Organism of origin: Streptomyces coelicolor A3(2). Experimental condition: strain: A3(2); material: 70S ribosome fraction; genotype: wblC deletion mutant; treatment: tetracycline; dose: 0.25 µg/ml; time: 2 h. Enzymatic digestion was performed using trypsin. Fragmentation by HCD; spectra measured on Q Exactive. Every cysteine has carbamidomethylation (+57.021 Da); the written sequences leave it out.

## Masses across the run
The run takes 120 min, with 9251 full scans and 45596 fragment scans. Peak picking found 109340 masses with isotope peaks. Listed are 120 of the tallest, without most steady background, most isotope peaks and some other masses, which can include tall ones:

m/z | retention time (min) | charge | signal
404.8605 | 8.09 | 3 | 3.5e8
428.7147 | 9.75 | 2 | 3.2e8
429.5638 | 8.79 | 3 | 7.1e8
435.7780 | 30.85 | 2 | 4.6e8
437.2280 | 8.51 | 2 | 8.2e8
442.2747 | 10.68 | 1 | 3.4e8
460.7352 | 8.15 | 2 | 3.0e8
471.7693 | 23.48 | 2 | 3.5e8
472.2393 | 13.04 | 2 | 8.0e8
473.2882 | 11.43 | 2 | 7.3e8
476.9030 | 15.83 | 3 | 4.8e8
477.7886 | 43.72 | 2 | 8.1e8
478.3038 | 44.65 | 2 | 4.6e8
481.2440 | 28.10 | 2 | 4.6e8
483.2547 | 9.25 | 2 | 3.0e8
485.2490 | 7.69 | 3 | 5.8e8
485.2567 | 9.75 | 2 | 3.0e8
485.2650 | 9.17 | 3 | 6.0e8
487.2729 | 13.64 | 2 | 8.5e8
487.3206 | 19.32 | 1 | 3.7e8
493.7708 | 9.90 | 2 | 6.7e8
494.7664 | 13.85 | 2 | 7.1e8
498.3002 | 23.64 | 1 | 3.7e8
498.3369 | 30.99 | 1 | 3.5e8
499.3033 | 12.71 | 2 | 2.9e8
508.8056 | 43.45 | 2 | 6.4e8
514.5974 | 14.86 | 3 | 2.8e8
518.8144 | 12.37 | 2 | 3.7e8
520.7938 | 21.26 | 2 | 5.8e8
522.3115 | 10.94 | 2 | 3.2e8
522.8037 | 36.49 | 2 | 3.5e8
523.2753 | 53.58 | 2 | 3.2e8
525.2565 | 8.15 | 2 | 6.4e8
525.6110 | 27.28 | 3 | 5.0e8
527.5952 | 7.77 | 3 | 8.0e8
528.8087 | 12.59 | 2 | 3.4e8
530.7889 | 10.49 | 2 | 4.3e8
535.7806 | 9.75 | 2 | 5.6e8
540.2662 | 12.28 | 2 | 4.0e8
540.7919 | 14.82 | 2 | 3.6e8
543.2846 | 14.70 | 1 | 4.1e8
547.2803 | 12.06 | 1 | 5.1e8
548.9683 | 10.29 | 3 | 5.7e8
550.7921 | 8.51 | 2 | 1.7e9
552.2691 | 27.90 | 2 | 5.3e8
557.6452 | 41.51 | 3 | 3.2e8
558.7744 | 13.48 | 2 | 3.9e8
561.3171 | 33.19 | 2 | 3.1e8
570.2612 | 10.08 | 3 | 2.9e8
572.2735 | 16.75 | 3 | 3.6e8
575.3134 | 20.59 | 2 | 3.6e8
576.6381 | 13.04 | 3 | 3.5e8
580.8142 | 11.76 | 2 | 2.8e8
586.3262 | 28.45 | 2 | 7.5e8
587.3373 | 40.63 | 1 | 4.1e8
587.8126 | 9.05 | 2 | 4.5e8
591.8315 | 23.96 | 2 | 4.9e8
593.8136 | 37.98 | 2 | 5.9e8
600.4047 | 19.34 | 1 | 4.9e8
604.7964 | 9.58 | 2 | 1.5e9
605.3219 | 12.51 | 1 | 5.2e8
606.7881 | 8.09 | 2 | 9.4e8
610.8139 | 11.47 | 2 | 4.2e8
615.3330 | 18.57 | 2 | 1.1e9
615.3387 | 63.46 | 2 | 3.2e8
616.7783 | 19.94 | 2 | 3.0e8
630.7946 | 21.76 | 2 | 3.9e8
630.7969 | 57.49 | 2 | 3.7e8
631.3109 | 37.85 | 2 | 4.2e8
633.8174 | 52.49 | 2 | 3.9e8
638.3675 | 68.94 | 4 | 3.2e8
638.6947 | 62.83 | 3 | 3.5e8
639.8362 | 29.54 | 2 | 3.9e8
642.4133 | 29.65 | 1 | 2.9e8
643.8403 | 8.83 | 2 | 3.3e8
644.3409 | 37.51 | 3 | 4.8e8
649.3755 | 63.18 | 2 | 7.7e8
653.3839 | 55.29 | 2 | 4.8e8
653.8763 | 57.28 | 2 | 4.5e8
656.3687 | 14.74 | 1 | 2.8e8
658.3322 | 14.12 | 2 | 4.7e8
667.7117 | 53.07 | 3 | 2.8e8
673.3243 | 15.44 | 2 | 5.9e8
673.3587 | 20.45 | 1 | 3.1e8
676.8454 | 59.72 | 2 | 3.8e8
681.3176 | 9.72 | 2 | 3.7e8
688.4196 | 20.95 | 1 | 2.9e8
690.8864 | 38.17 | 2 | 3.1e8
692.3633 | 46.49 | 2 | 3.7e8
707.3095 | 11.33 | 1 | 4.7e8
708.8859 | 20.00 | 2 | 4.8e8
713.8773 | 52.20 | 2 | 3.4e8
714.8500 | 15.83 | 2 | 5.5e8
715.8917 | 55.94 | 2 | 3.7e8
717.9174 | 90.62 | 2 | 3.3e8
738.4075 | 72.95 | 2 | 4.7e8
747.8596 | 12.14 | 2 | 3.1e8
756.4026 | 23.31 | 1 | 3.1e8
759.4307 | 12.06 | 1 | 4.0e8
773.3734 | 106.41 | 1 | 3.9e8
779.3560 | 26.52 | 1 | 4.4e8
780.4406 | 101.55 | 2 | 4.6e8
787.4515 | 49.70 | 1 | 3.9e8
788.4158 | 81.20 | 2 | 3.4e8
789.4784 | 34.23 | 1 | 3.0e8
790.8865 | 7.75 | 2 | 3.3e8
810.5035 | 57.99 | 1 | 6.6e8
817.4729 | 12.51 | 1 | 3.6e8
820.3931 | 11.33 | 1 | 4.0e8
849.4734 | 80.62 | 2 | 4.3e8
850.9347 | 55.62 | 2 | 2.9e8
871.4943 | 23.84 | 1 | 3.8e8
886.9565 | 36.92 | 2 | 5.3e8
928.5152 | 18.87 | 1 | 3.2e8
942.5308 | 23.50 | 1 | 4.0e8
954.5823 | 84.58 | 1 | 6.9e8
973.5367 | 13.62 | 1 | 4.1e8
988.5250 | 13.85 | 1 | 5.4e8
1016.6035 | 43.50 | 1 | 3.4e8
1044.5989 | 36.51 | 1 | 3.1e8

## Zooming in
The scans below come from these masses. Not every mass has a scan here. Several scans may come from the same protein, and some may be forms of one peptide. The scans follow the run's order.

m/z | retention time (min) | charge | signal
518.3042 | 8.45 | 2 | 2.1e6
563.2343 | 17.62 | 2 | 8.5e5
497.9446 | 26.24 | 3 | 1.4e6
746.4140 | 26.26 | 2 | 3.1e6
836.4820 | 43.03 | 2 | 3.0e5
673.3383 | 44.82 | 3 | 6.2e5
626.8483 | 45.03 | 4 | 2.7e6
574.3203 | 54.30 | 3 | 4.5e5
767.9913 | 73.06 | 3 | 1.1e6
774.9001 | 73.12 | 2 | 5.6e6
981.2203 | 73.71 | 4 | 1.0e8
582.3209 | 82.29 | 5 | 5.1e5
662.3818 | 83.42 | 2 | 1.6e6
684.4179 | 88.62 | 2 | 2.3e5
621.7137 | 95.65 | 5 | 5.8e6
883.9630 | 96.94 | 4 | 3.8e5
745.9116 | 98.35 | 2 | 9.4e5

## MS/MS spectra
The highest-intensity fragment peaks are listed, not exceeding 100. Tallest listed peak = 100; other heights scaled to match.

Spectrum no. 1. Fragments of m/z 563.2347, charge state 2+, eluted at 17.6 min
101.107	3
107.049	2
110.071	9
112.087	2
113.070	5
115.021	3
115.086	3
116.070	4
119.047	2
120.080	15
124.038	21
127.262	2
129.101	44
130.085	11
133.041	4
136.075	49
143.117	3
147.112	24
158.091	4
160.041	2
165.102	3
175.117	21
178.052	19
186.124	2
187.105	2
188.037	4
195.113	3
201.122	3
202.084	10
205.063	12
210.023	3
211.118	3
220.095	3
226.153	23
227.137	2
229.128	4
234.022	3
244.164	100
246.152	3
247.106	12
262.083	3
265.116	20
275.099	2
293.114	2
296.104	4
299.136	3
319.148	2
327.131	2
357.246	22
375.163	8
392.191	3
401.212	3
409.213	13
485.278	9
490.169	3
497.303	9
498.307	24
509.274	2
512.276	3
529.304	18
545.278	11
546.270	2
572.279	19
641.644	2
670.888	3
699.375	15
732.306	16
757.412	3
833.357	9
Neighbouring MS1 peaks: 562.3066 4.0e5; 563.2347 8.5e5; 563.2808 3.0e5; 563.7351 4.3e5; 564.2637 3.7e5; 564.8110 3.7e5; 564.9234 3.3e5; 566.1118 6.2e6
Proposed peptides:
  EYTCYYAR 99%
Protein: Uncharacterized zinc protease SCO5738 (SCO5738, O86835)
Annotated peaks: Y immonium 136.075 | y1 175.117 | a2 265.116 | y4 572.279 | y5 732.306 | y3 409.213 | y6 833.357 | y1-NH3 158.091 | y2-NH3 229.128 | C(cam) immonium 133.041 | y2 246.152 | y3-NH3 392.191 | b2-H2O 275.099 | R-NH3 immonium 112.087 | b2 293.114

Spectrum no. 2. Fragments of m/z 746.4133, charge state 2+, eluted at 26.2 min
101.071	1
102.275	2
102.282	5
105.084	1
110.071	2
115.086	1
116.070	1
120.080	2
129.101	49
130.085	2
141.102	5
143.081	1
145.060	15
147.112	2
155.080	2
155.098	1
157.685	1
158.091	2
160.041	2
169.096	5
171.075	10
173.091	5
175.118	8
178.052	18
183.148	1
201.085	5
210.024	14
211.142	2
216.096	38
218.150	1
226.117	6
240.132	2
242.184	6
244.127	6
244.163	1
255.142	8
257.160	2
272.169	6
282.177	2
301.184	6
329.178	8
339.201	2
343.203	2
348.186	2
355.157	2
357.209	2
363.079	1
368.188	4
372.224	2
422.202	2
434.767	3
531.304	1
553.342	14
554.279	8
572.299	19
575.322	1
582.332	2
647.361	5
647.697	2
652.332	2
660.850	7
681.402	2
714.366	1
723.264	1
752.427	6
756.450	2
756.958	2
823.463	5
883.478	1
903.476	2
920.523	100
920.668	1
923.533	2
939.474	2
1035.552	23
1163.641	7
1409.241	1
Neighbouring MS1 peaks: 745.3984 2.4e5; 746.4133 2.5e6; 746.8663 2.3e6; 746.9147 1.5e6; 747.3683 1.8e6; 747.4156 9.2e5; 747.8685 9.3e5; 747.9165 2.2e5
Proposed peptides:
  SGALKDPAAQPLAPR 99%
Protein: Uncharacterized zinc protease SCO5738 (SCO5738, O86835)
Annotated peaks: y9 920.523 | b3 216.096 | y10 1035.552 | b6 572.299 | b2 145.060 | y5 553.342 | y1 175.118 | b4 329.178 | y2-NH3 255.142 | y11 1163.641 | QP internal 226.117 | y2 272.169 | y7 752.427 | LK internal 242.184 | KD internal 244.127 | a4 301.184 | PA-CO internal 141.102 | y8 823.463 | PA internal 169.096 | PAAQ internal 368.188 | y3 343.203 | y11^2 582.332 | PAA internal 240.132 | y6 681.402 | LKD internal 357.209 | b7-NH3 652.332 | PLA internal 282.177 | b10 939.474 | DPAA internal 355.157 | PL internal 211.142 | QPL internal 339.201 | y1-NH3 158.091 | Q immonium 101.071 | AA internal 143.081 | AA-CO internal 115.086 | PL-CO internal 183.148

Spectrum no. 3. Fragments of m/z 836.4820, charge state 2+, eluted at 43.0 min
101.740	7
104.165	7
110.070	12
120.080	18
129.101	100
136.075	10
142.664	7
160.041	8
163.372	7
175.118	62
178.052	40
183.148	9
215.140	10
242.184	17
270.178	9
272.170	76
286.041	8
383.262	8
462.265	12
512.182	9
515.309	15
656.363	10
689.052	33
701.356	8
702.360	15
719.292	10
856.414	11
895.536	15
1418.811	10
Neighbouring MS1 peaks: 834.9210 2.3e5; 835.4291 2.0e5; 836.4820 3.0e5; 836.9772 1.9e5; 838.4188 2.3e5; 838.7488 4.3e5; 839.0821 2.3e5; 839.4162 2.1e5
Proposed peptides: unassigned

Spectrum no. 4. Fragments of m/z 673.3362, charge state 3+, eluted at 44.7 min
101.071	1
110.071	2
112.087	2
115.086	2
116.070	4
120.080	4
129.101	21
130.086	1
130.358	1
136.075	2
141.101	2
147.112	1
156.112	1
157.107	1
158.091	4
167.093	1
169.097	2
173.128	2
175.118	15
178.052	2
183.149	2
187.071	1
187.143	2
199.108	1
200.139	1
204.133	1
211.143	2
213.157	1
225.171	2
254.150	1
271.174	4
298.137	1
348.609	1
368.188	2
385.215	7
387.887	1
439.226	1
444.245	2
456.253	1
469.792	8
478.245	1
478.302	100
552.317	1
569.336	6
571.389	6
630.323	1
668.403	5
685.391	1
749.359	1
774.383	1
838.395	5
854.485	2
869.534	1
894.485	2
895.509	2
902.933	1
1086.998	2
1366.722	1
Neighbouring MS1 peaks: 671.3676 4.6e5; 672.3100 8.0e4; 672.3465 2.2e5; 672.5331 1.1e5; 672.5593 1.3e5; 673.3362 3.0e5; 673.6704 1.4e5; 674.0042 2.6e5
Proposed peptides:
  KAGADVNLDASHM[Oxidation]FLK[Acetyl]DK 30%
  KAGADVNLDASHM[Oxidation]FLKDK[Acetyl] 5%
  other 65%
Same sequence; the site is what is uncertain.
Protein: Secreted protein (SCO1878, Q93RU8), if the peptide is right
Annotated peaks for the leading candidate: y1-H2O 129.101 | b8^2 385.215 | b3-H2O^2 120.080 | H immonium 110.071 | b2 200.139 | y1 147.112 | b10^2 478.245 | y1-NH3 130.086

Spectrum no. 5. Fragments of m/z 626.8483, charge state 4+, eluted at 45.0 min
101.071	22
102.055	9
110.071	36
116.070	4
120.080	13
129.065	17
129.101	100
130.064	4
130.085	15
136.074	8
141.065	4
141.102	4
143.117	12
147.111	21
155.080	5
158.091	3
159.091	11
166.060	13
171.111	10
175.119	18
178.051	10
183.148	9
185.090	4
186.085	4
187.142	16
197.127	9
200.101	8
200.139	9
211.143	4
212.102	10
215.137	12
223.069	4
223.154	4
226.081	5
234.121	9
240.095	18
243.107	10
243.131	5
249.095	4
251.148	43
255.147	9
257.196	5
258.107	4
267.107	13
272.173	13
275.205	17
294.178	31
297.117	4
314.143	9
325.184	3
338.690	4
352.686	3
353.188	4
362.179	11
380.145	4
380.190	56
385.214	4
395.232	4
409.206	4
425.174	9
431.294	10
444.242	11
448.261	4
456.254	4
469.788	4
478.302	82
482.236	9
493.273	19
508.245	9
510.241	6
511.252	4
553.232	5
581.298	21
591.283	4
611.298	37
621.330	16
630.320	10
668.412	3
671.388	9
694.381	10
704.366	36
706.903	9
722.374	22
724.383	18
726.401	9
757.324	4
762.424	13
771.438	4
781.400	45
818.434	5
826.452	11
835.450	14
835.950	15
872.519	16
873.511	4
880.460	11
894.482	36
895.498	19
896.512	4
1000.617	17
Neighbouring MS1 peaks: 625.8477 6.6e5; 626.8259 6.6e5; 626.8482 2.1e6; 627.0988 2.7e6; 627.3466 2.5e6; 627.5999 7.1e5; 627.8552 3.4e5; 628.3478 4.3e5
Proposed peptides: not identified

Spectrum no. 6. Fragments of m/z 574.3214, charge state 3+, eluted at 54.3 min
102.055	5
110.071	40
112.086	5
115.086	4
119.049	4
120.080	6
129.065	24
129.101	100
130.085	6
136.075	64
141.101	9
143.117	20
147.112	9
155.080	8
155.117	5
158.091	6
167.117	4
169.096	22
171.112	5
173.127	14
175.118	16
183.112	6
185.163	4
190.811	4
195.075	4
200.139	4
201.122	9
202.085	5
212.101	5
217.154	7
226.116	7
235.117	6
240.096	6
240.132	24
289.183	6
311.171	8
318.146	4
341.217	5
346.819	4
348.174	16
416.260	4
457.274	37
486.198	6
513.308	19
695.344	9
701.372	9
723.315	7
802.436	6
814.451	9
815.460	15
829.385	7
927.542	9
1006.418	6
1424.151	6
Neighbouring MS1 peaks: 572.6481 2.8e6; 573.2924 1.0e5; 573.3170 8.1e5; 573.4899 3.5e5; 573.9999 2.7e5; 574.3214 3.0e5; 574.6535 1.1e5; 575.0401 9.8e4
Proposed peptides:
  KTEQAHVILGMPGLAR 90%
Protein: Uncharacterized zinc protease SCO5738 (SCO5738, O86835)
Annotated peaks: H immonium 110.071 | y5 513.308 | y1 175.118 | b6^2 348.174 | b6 695.344 | y9 927.542 | y7 701.372 | y8 814.451 | y1-NH3 158.091 | R-NH3 immonium 112.086 | E immonium 102.055 | y4 416.260

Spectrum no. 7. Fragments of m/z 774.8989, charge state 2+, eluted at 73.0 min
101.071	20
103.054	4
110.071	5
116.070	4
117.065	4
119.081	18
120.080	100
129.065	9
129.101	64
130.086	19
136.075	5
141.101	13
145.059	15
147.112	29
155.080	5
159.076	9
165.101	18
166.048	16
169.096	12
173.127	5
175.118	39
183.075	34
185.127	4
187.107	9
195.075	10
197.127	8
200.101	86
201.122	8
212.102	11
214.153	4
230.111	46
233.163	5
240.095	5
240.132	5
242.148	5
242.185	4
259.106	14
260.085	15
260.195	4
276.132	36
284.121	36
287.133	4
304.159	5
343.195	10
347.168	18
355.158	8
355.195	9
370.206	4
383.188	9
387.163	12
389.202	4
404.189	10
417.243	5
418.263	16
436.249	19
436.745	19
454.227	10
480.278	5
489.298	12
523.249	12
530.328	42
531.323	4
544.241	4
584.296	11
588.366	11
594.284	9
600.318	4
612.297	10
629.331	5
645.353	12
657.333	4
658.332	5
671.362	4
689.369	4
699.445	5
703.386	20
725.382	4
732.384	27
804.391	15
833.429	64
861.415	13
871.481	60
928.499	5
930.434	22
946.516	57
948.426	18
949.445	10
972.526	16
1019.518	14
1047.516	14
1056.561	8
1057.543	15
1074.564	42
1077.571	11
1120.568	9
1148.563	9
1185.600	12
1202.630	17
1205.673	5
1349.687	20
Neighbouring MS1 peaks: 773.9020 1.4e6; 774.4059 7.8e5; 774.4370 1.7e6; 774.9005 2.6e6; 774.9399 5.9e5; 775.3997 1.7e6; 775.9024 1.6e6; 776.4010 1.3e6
Proposed peptides:
  AQFQQLTSDLLER 99%
Protein: Chaperone protein DnaK (dnaK, Q05558)
Annotated peaks: F immonium 120.080 | b2 200.101 | y7 833.429 | y8 946.516 | y4 530.328 | y9 1074.564 | y1 175.118 | b2-NH3 183.075 | y6 732.384 | y11 1349.687 | Q immonium 101.071 | b3 347.168 | y10 1202.630 | y9-NH3 1057.543 | y10-NH3 1185.600 | y5 645.353 | QFQ internal 404.189 | QLT internal 343.195 | y9-H2O 1056.561 | y3 417.243 | y8-H2O 928.499 | y2 304.159 | y2-NH3 287.133 | QQL internal 370.206

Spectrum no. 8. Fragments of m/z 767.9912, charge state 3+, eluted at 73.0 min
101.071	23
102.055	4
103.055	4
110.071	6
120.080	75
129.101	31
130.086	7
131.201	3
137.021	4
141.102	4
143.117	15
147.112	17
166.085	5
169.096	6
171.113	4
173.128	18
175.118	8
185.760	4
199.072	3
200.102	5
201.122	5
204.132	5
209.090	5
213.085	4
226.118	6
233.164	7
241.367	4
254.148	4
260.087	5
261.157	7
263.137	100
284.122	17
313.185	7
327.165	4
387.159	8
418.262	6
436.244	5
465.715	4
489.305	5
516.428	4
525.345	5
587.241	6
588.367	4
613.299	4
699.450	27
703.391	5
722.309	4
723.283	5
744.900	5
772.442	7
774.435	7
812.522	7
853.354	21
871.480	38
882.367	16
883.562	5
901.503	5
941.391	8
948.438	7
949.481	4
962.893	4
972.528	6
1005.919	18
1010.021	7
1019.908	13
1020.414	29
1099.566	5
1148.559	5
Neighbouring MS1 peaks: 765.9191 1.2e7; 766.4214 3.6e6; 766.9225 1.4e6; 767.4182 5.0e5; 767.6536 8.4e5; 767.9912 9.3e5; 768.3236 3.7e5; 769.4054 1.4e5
Proposed peptides:
  DRDAERDEAQQEFDGFEPF at M+1 80%
  other 20%
Protein: GTPase Obg (obg, P95722), if the peptide is right
Annotated peaks: y2 263.137 | F immonium 120.080 | b17^2+i 1020.414 | Q immonium 101.071 | b14^2 853.354 | b17^2 1019.908 | b3 387.159 | b5 587.241 | y1 166.085 | b12^2 722.309 | E immonium 102.055

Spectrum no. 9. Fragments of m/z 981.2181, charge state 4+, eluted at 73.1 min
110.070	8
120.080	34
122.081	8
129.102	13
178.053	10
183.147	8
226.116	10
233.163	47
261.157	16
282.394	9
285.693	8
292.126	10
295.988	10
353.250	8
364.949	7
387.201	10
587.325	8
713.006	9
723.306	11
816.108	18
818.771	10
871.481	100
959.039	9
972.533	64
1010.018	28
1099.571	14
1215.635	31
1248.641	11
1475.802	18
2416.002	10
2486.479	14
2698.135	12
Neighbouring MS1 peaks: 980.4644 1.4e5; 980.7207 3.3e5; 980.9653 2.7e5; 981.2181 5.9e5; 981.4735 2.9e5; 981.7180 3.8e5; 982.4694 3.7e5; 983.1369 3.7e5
Proposed peptides: none found

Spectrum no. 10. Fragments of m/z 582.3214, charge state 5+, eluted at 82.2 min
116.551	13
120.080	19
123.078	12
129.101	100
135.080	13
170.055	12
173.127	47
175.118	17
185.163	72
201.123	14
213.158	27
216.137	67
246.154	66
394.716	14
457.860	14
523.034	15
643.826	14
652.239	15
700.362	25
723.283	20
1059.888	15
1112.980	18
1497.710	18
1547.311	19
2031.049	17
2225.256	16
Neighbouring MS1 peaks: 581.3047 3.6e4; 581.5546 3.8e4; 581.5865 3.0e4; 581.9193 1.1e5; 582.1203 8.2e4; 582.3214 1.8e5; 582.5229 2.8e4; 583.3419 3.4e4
Proposed peptides:
  IVVLNKIDVPDGKDLAEMVRPDLEAR at M+2 60%
  other 40%
Protein: GTPase Obg (obg, P95722), if the peptide is right
Annotated peaks: a2 185.163 | y2 246.154 | b2 213.158 | y6 700.362 | y13-NH3 1497.710 | y1 175.118 | y11^2 643.826

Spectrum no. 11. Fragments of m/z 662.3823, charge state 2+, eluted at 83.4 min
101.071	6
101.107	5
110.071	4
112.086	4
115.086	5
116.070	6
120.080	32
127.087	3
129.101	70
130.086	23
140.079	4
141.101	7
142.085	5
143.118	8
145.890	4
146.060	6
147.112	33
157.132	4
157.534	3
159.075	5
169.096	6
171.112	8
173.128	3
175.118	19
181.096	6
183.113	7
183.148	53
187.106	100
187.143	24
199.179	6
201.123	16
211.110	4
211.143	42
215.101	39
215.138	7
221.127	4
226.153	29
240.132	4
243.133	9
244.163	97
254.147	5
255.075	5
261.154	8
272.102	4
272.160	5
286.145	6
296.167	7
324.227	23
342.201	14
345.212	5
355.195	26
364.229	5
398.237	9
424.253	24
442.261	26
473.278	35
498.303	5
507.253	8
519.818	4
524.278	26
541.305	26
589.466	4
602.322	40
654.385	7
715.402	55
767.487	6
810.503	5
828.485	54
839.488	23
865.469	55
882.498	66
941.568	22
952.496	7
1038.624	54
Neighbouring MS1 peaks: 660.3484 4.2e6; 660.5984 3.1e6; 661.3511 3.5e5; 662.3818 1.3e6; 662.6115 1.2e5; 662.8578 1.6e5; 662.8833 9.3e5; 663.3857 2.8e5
Proposed peptides:
  DVAPLLLEGLQR 99%
Protein: Glutamine--fructose-6-phosphate aminotransferase [isomerizing] (glmS, Q9L065)
Annotated peaks: a2 187.106 | y6 715.402 | y7 828.485 | y9 1038.624 | y5 602.322 | b2 215.101 | y4 473.278 | PLL internal 324.227 | y8 941.568 | y1 175.118 | Q immonium 101.071 | y2-NH3 286.145 | y9^2 519.818 | R-NH3 immonium 112.086

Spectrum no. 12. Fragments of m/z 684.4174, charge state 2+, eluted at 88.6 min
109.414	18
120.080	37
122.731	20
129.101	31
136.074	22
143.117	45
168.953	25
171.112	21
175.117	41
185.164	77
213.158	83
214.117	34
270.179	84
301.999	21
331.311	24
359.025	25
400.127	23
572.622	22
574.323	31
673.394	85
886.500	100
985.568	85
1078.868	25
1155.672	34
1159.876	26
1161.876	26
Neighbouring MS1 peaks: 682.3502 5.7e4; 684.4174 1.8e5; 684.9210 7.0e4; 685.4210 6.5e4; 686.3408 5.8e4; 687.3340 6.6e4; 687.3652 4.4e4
Proposed peptides:
  VLGIVNVVGSAIAR 99%
Protein: Glutamine--fructose-6-phosphate aminotransferase [isomerizing] (glmS, Q9L065)
Annotated peaks: y9 886.500 | y10 985.568 | y7 673.394 | b3 270.179 | b2 213.158 | a2 185.164 | LG-CO internal 143.117 | y1 175.117 | VN internal 214.117 | y12 1155.672 | y6 574.323 | LG internal 171.112

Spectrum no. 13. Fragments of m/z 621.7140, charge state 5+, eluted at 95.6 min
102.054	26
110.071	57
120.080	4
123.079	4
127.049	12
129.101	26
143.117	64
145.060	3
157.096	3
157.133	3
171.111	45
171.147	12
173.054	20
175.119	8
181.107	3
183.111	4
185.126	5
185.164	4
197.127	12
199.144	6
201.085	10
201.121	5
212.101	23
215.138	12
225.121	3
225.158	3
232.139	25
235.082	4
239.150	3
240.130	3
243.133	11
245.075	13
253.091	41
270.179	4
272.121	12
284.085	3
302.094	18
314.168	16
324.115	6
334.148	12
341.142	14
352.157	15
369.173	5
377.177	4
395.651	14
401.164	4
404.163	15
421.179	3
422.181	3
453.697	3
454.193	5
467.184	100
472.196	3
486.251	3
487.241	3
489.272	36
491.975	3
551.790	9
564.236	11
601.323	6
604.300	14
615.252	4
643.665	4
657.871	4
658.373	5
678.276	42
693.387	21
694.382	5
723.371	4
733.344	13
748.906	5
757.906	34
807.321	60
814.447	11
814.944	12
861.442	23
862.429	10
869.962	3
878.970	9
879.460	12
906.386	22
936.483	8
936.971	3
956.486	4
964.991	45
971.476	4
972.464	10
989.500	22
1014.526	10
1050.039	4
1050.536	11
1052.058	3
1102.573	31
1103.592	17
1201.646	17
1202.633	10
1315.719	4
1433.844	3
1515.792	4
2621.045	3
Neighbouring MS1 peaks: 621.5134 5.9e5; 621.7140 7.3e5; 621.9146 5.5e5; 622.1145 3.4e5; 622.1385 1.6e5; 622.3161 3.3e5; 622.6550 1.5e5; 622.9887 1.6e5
Proposed peptides: not identified

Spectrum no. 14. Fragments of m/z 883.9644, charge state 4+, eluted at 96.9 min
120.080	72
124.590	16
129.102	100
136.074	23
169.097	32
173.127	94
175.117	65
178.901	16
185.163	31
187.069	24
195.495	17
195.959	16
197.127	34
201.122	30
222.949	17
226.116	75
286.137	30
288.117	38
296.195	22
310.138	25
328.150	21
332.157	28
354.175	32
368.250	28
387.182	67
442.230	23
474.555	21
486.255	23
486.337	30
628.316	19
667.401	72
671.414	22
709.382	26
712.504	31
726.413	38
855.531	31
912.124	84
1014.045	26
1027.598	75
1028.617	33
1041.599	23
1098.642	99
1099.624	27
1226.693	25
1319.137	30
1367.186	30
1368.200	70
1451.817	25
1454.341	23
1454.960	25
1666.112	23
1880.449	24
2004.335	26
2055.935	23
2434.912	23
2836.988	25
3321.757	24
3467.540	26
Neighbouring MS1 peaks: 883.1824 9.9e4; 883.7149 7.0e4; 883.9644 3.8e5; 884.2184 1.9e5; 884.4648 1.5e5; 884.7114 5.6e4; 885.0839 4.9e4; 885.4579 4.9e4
Proposed peptides:
  VTDAVITVPAYFNDAERQATKEAGEIAGLNVLR at M+1 90%
Protein: Chaperone protein DnaK (dnaK, Q05558)
Annotated peaks: a2 173.127 | F immonium 120.080 | b4 387.182 | y1 175.117 | TDA internal 288.117 | y8 855.531 | b2 201.122 | DAV internal 286.137 | y25^2 1367.186 | PAY internal 332.157 | Y immonium 136.074 | y10 1041.599 | b5 486.255 | y6 671.414

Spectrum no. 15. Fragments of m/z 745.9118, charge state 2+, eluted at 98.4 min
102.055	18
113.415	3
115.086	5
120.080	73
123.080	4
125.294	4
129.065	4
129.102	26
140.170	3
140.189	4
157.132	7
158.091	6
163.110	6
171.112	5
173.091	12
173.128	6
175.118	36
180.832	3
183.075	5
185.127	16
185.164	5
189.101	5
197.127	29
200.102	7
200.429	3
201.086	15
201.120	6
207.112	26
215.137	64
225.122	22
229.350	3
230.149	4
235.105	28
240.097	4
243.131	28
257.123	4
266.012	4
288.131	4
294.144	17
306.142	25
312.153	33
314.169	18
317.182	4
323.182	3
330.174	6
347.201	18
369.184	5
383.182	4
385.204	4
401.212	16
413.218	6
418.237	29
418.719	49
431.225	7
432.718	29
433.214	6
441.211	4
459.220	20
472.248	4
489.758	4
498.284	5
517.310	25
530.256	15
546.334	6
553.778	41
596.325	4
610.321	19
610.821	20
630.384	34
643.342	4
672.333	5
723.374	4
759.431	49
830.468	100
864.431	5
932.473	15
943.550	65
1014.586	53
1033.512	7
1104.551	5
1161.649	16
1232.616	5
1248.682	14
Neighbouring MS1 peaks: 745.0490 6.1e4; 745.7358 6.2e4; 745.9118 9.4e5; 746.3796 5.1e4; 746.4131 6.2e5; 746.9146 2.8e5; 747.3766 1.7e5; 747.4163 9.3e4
Proposed peptides:
  ELSFALAELVATAR 99%
Protein: GTPase Obg (obg, P95722)
Annotated peaks: y8 830.468 | F immonium 120.080 | y9 943.550 | a2 215.137 | y10 1014.586 | y7 759.431 | y1 175.118 | y6 630.384 | b3-H2O 312.153 | y4 418.237 | b2 243.131 | SF internal 235.105 | SF-CO internal 207.112 | SFA internal 306.142 | y5 517.310 | b2-H2O 225.122 | b4-H2O 459.220 | y3 347.201 | a1 102.055 | LAE internal 314.169 | y4-NH3 401.212 | AL internal 185.127 | y11 1161.649 | AE internal 201.086 | b5-H2O 530.256 | y12 1248.682 | AT internal 173.091 | AL-CO internal 157.132 | y1-NH3 158.091 | LS internal 201.120 | y3-NH3 330.174 | LS-CO internal 173.128 | VA internal 171.112 | AE-H2O internal 183.075 | ALAE internal 385.204 | b6-H2O 643.342 | SFA-H2O internal 288.131

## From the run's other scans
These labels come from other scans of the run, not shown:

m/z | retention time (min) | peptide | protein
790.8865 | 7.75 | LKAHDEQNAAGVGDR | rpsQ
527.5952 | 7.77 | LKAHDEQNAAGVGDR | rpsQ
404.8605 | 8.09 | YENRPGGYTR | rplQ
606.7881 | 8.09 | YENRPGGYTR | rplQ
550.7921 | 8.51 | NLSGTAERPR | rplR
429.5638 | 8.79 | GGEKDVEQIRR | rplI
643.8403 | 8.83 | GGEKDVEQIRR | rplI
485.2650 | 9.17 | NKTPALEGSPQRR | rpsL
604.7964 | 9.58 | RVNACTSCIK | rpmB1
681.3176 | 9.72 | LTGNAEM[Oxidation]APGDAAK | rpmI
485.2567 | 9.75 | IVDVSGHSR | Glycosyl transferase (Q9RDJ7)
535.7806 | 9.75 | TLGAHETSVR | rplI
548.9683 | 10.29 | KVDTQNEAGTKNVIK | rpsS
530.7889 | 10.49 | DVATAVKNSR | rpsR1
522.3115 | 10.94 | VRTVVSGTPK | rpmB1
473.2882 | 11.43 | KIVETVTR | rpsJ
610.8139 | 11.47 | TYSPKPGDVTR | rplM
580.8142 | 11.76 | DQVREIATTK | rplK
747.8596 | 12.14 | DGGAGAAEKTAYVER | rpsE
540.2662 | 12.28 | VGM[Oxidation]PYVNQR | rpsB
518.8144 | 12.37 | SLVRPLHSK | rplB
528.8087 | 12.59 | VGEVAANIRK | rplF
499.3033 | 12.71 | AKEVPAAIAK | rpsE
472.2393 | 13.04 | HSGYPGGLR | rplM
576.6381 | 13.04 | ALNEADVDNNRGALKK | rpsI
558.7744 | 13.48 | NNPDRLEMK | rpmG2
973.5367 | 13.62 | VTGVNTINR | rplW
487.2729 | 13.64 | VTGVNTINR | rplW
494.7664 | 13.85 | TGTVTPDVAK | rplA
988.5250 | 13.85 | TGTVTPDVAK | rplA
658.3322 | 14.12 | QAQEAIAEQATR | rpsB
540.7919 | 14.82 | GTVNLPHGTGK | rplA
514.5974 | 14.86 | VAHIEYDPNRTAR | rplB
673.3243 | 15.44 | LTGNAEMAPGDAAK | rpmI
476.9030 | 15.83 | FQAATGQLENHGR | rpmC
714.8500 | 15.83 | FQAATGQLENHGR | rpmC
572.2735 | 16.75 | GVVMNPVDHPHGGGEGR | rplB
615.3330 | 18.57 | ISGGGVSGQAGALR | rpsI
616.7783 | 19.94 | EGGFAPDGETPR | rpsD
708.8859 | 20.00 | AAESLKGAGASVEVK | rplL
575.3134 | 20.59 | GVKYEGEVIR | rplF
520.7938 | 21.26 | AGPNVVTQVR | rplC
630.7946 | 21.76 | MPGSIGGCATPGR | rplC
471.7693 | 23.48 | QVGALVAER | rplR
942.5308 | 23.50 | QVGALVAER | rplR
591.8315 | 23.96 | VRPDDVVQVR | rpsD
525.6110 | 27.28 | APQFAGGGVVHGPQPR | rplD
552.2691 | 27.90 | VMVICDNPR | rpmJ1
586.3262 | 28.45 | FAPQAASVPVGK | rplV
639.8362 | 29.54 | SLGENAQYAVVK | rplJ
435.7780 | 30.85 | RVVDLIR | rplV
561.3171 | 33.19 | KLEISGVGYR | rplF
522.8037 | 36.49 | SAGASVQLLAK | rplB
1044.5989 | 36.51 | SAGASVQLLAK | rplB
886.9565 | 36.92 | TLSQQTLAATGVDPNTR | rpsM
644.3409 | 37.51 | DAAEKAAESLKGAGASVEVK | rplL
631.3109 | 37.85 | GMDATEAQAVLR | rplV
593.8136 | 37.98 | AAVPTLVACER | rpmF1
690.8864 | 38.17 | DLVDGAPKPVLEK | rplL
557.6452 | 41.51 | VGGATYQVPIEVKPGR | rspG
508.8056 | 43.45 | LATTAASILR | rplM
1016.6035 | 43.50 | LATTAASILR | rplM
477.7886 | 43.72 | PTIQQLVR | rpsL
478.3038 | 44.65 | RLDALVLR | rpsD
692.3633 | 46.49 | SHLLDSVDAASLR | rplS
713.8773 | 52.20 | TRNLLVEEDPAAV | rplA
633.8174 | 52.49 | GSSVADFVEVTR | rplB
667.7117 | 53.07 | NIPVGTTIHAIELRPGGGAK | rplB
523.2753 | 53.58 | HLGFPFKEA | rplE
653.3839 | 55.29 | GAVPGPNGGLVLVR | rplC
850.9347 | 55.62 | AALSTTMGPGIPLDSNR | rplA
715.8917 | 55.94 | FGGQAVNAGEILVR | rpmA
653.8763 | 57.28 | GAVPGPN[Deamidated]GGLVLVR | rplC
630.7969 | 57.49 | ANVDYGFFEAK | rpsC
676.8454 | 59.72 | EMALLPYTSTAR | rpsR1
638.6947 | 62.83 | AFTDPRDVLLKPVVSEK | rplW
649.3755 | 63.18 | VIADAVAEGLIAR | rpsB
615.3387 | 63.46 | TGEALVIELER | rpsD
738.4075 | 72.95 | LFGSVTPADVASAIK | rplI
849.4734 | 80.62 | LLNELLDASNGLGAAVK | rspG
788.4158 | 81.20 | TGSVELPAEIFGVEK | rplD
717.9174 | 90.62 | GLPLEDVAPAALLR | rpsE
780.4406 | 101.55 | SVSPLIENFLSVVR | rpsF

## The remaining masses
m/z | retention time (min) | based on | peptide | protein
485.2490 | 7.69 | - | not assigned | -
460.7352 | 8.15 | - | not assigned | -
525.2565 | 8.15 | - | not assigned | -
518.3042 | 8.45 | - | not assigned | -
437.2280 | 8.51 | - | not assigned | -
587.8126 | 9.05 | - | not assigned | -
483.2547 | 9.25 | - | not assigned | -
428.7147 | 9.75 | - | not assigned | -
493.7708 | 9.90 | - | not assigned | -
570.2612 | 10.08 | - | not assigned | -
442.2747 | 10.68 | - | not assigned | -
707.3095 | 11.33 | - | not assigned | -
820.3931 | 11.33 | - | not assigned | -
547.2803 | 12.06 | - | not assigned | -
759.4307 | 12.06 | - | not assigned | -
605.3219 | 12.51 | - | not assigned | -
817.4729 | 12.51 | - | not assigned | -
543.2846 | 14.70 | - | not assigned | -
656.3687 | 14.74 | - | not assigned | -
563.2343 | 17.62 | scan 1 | EYTCYYAR | SCO5738
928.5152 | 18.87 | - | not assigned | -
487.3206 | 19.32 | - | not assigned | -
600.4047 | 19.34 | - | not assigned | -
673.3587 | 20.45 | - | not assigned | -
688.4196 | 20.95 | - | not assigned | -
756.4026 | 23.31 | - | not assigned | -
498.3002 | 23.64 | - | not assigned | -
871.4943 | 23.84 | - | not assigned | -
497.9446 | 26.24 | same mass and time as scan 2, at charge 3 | SGALKDPAAQPLAPR | SCO5738
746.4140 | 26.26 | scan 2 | SGALKDPAAQPLAPR | SCO5738
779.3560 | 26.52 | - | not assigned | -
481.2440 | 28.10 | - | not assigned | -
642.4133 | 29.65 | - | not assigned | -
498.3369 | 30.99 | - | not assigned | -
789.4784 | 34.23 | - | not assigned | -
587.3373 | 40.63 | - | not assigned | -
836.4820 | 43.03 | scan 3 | not assigned | -
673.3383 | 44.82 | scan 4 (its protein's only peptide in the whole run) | KAGADVNLDASHM[Oxidation]FLK[Acetyl]DK (only a guess) | Secreted protein (Q93RU8), if the peptide is right (rests on one peptide)
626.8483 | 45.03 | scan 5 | not assigned | -
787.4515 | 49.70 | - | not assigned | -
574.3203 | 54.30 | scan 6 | KTEQAHVILGMPGLAR | SCO5738
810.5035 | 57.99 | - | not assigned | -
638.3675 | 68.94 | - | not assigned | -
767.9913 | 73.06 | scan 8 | DRDAERDEAQQEFDGFEPF at M+1 (uncertain) | obg, if the peptide is right
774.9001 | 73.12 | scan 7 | AQFQQLTSDLLER | dnaK
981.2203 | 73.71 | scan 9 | not assigned | -
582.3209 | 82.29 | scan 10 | IVVLNKIDVPDGKDLAEMVRPDLEAR at M+2 (uncertain) | obg, if the peptide is right
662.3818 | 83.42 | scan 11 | DVAPLLLEGLQR | glmS
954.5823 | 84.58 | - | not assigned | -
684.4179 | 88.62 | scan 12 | VLGIVNVVGSAIAR | glmS
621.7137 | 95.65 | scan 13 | not assigned | -
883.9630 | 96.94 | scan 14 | VTDAVITVPAYFNDAERQATKEAGEIAGLNVLR at M+1 | dnaK
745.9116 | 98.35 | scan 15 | ELSFALAELVATAR | obg
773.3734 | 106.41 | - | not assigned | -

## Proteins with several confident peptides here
- Scans 1, 2 and 6: 3 peptides of Uncharacterized zinc protease SCO5738 (SCO5738, O86835). These scans cover residues 115-122, 241-255 and 273-288 of its 459 residues.
- Scans 7 and 14: 2 peptides of Chaperone protein DnaK (dnaK, Q05558). These scans cover residues 111-143 and 273-285 of its 618 residues.
- Scans 11 and 12: 2 peptides of Glutamine--fructose-6-phosphate aminotransferase [isomerizing] (glmS, Q9L065). These scans cover residues 12-23 and 371-384 of its 605 residues.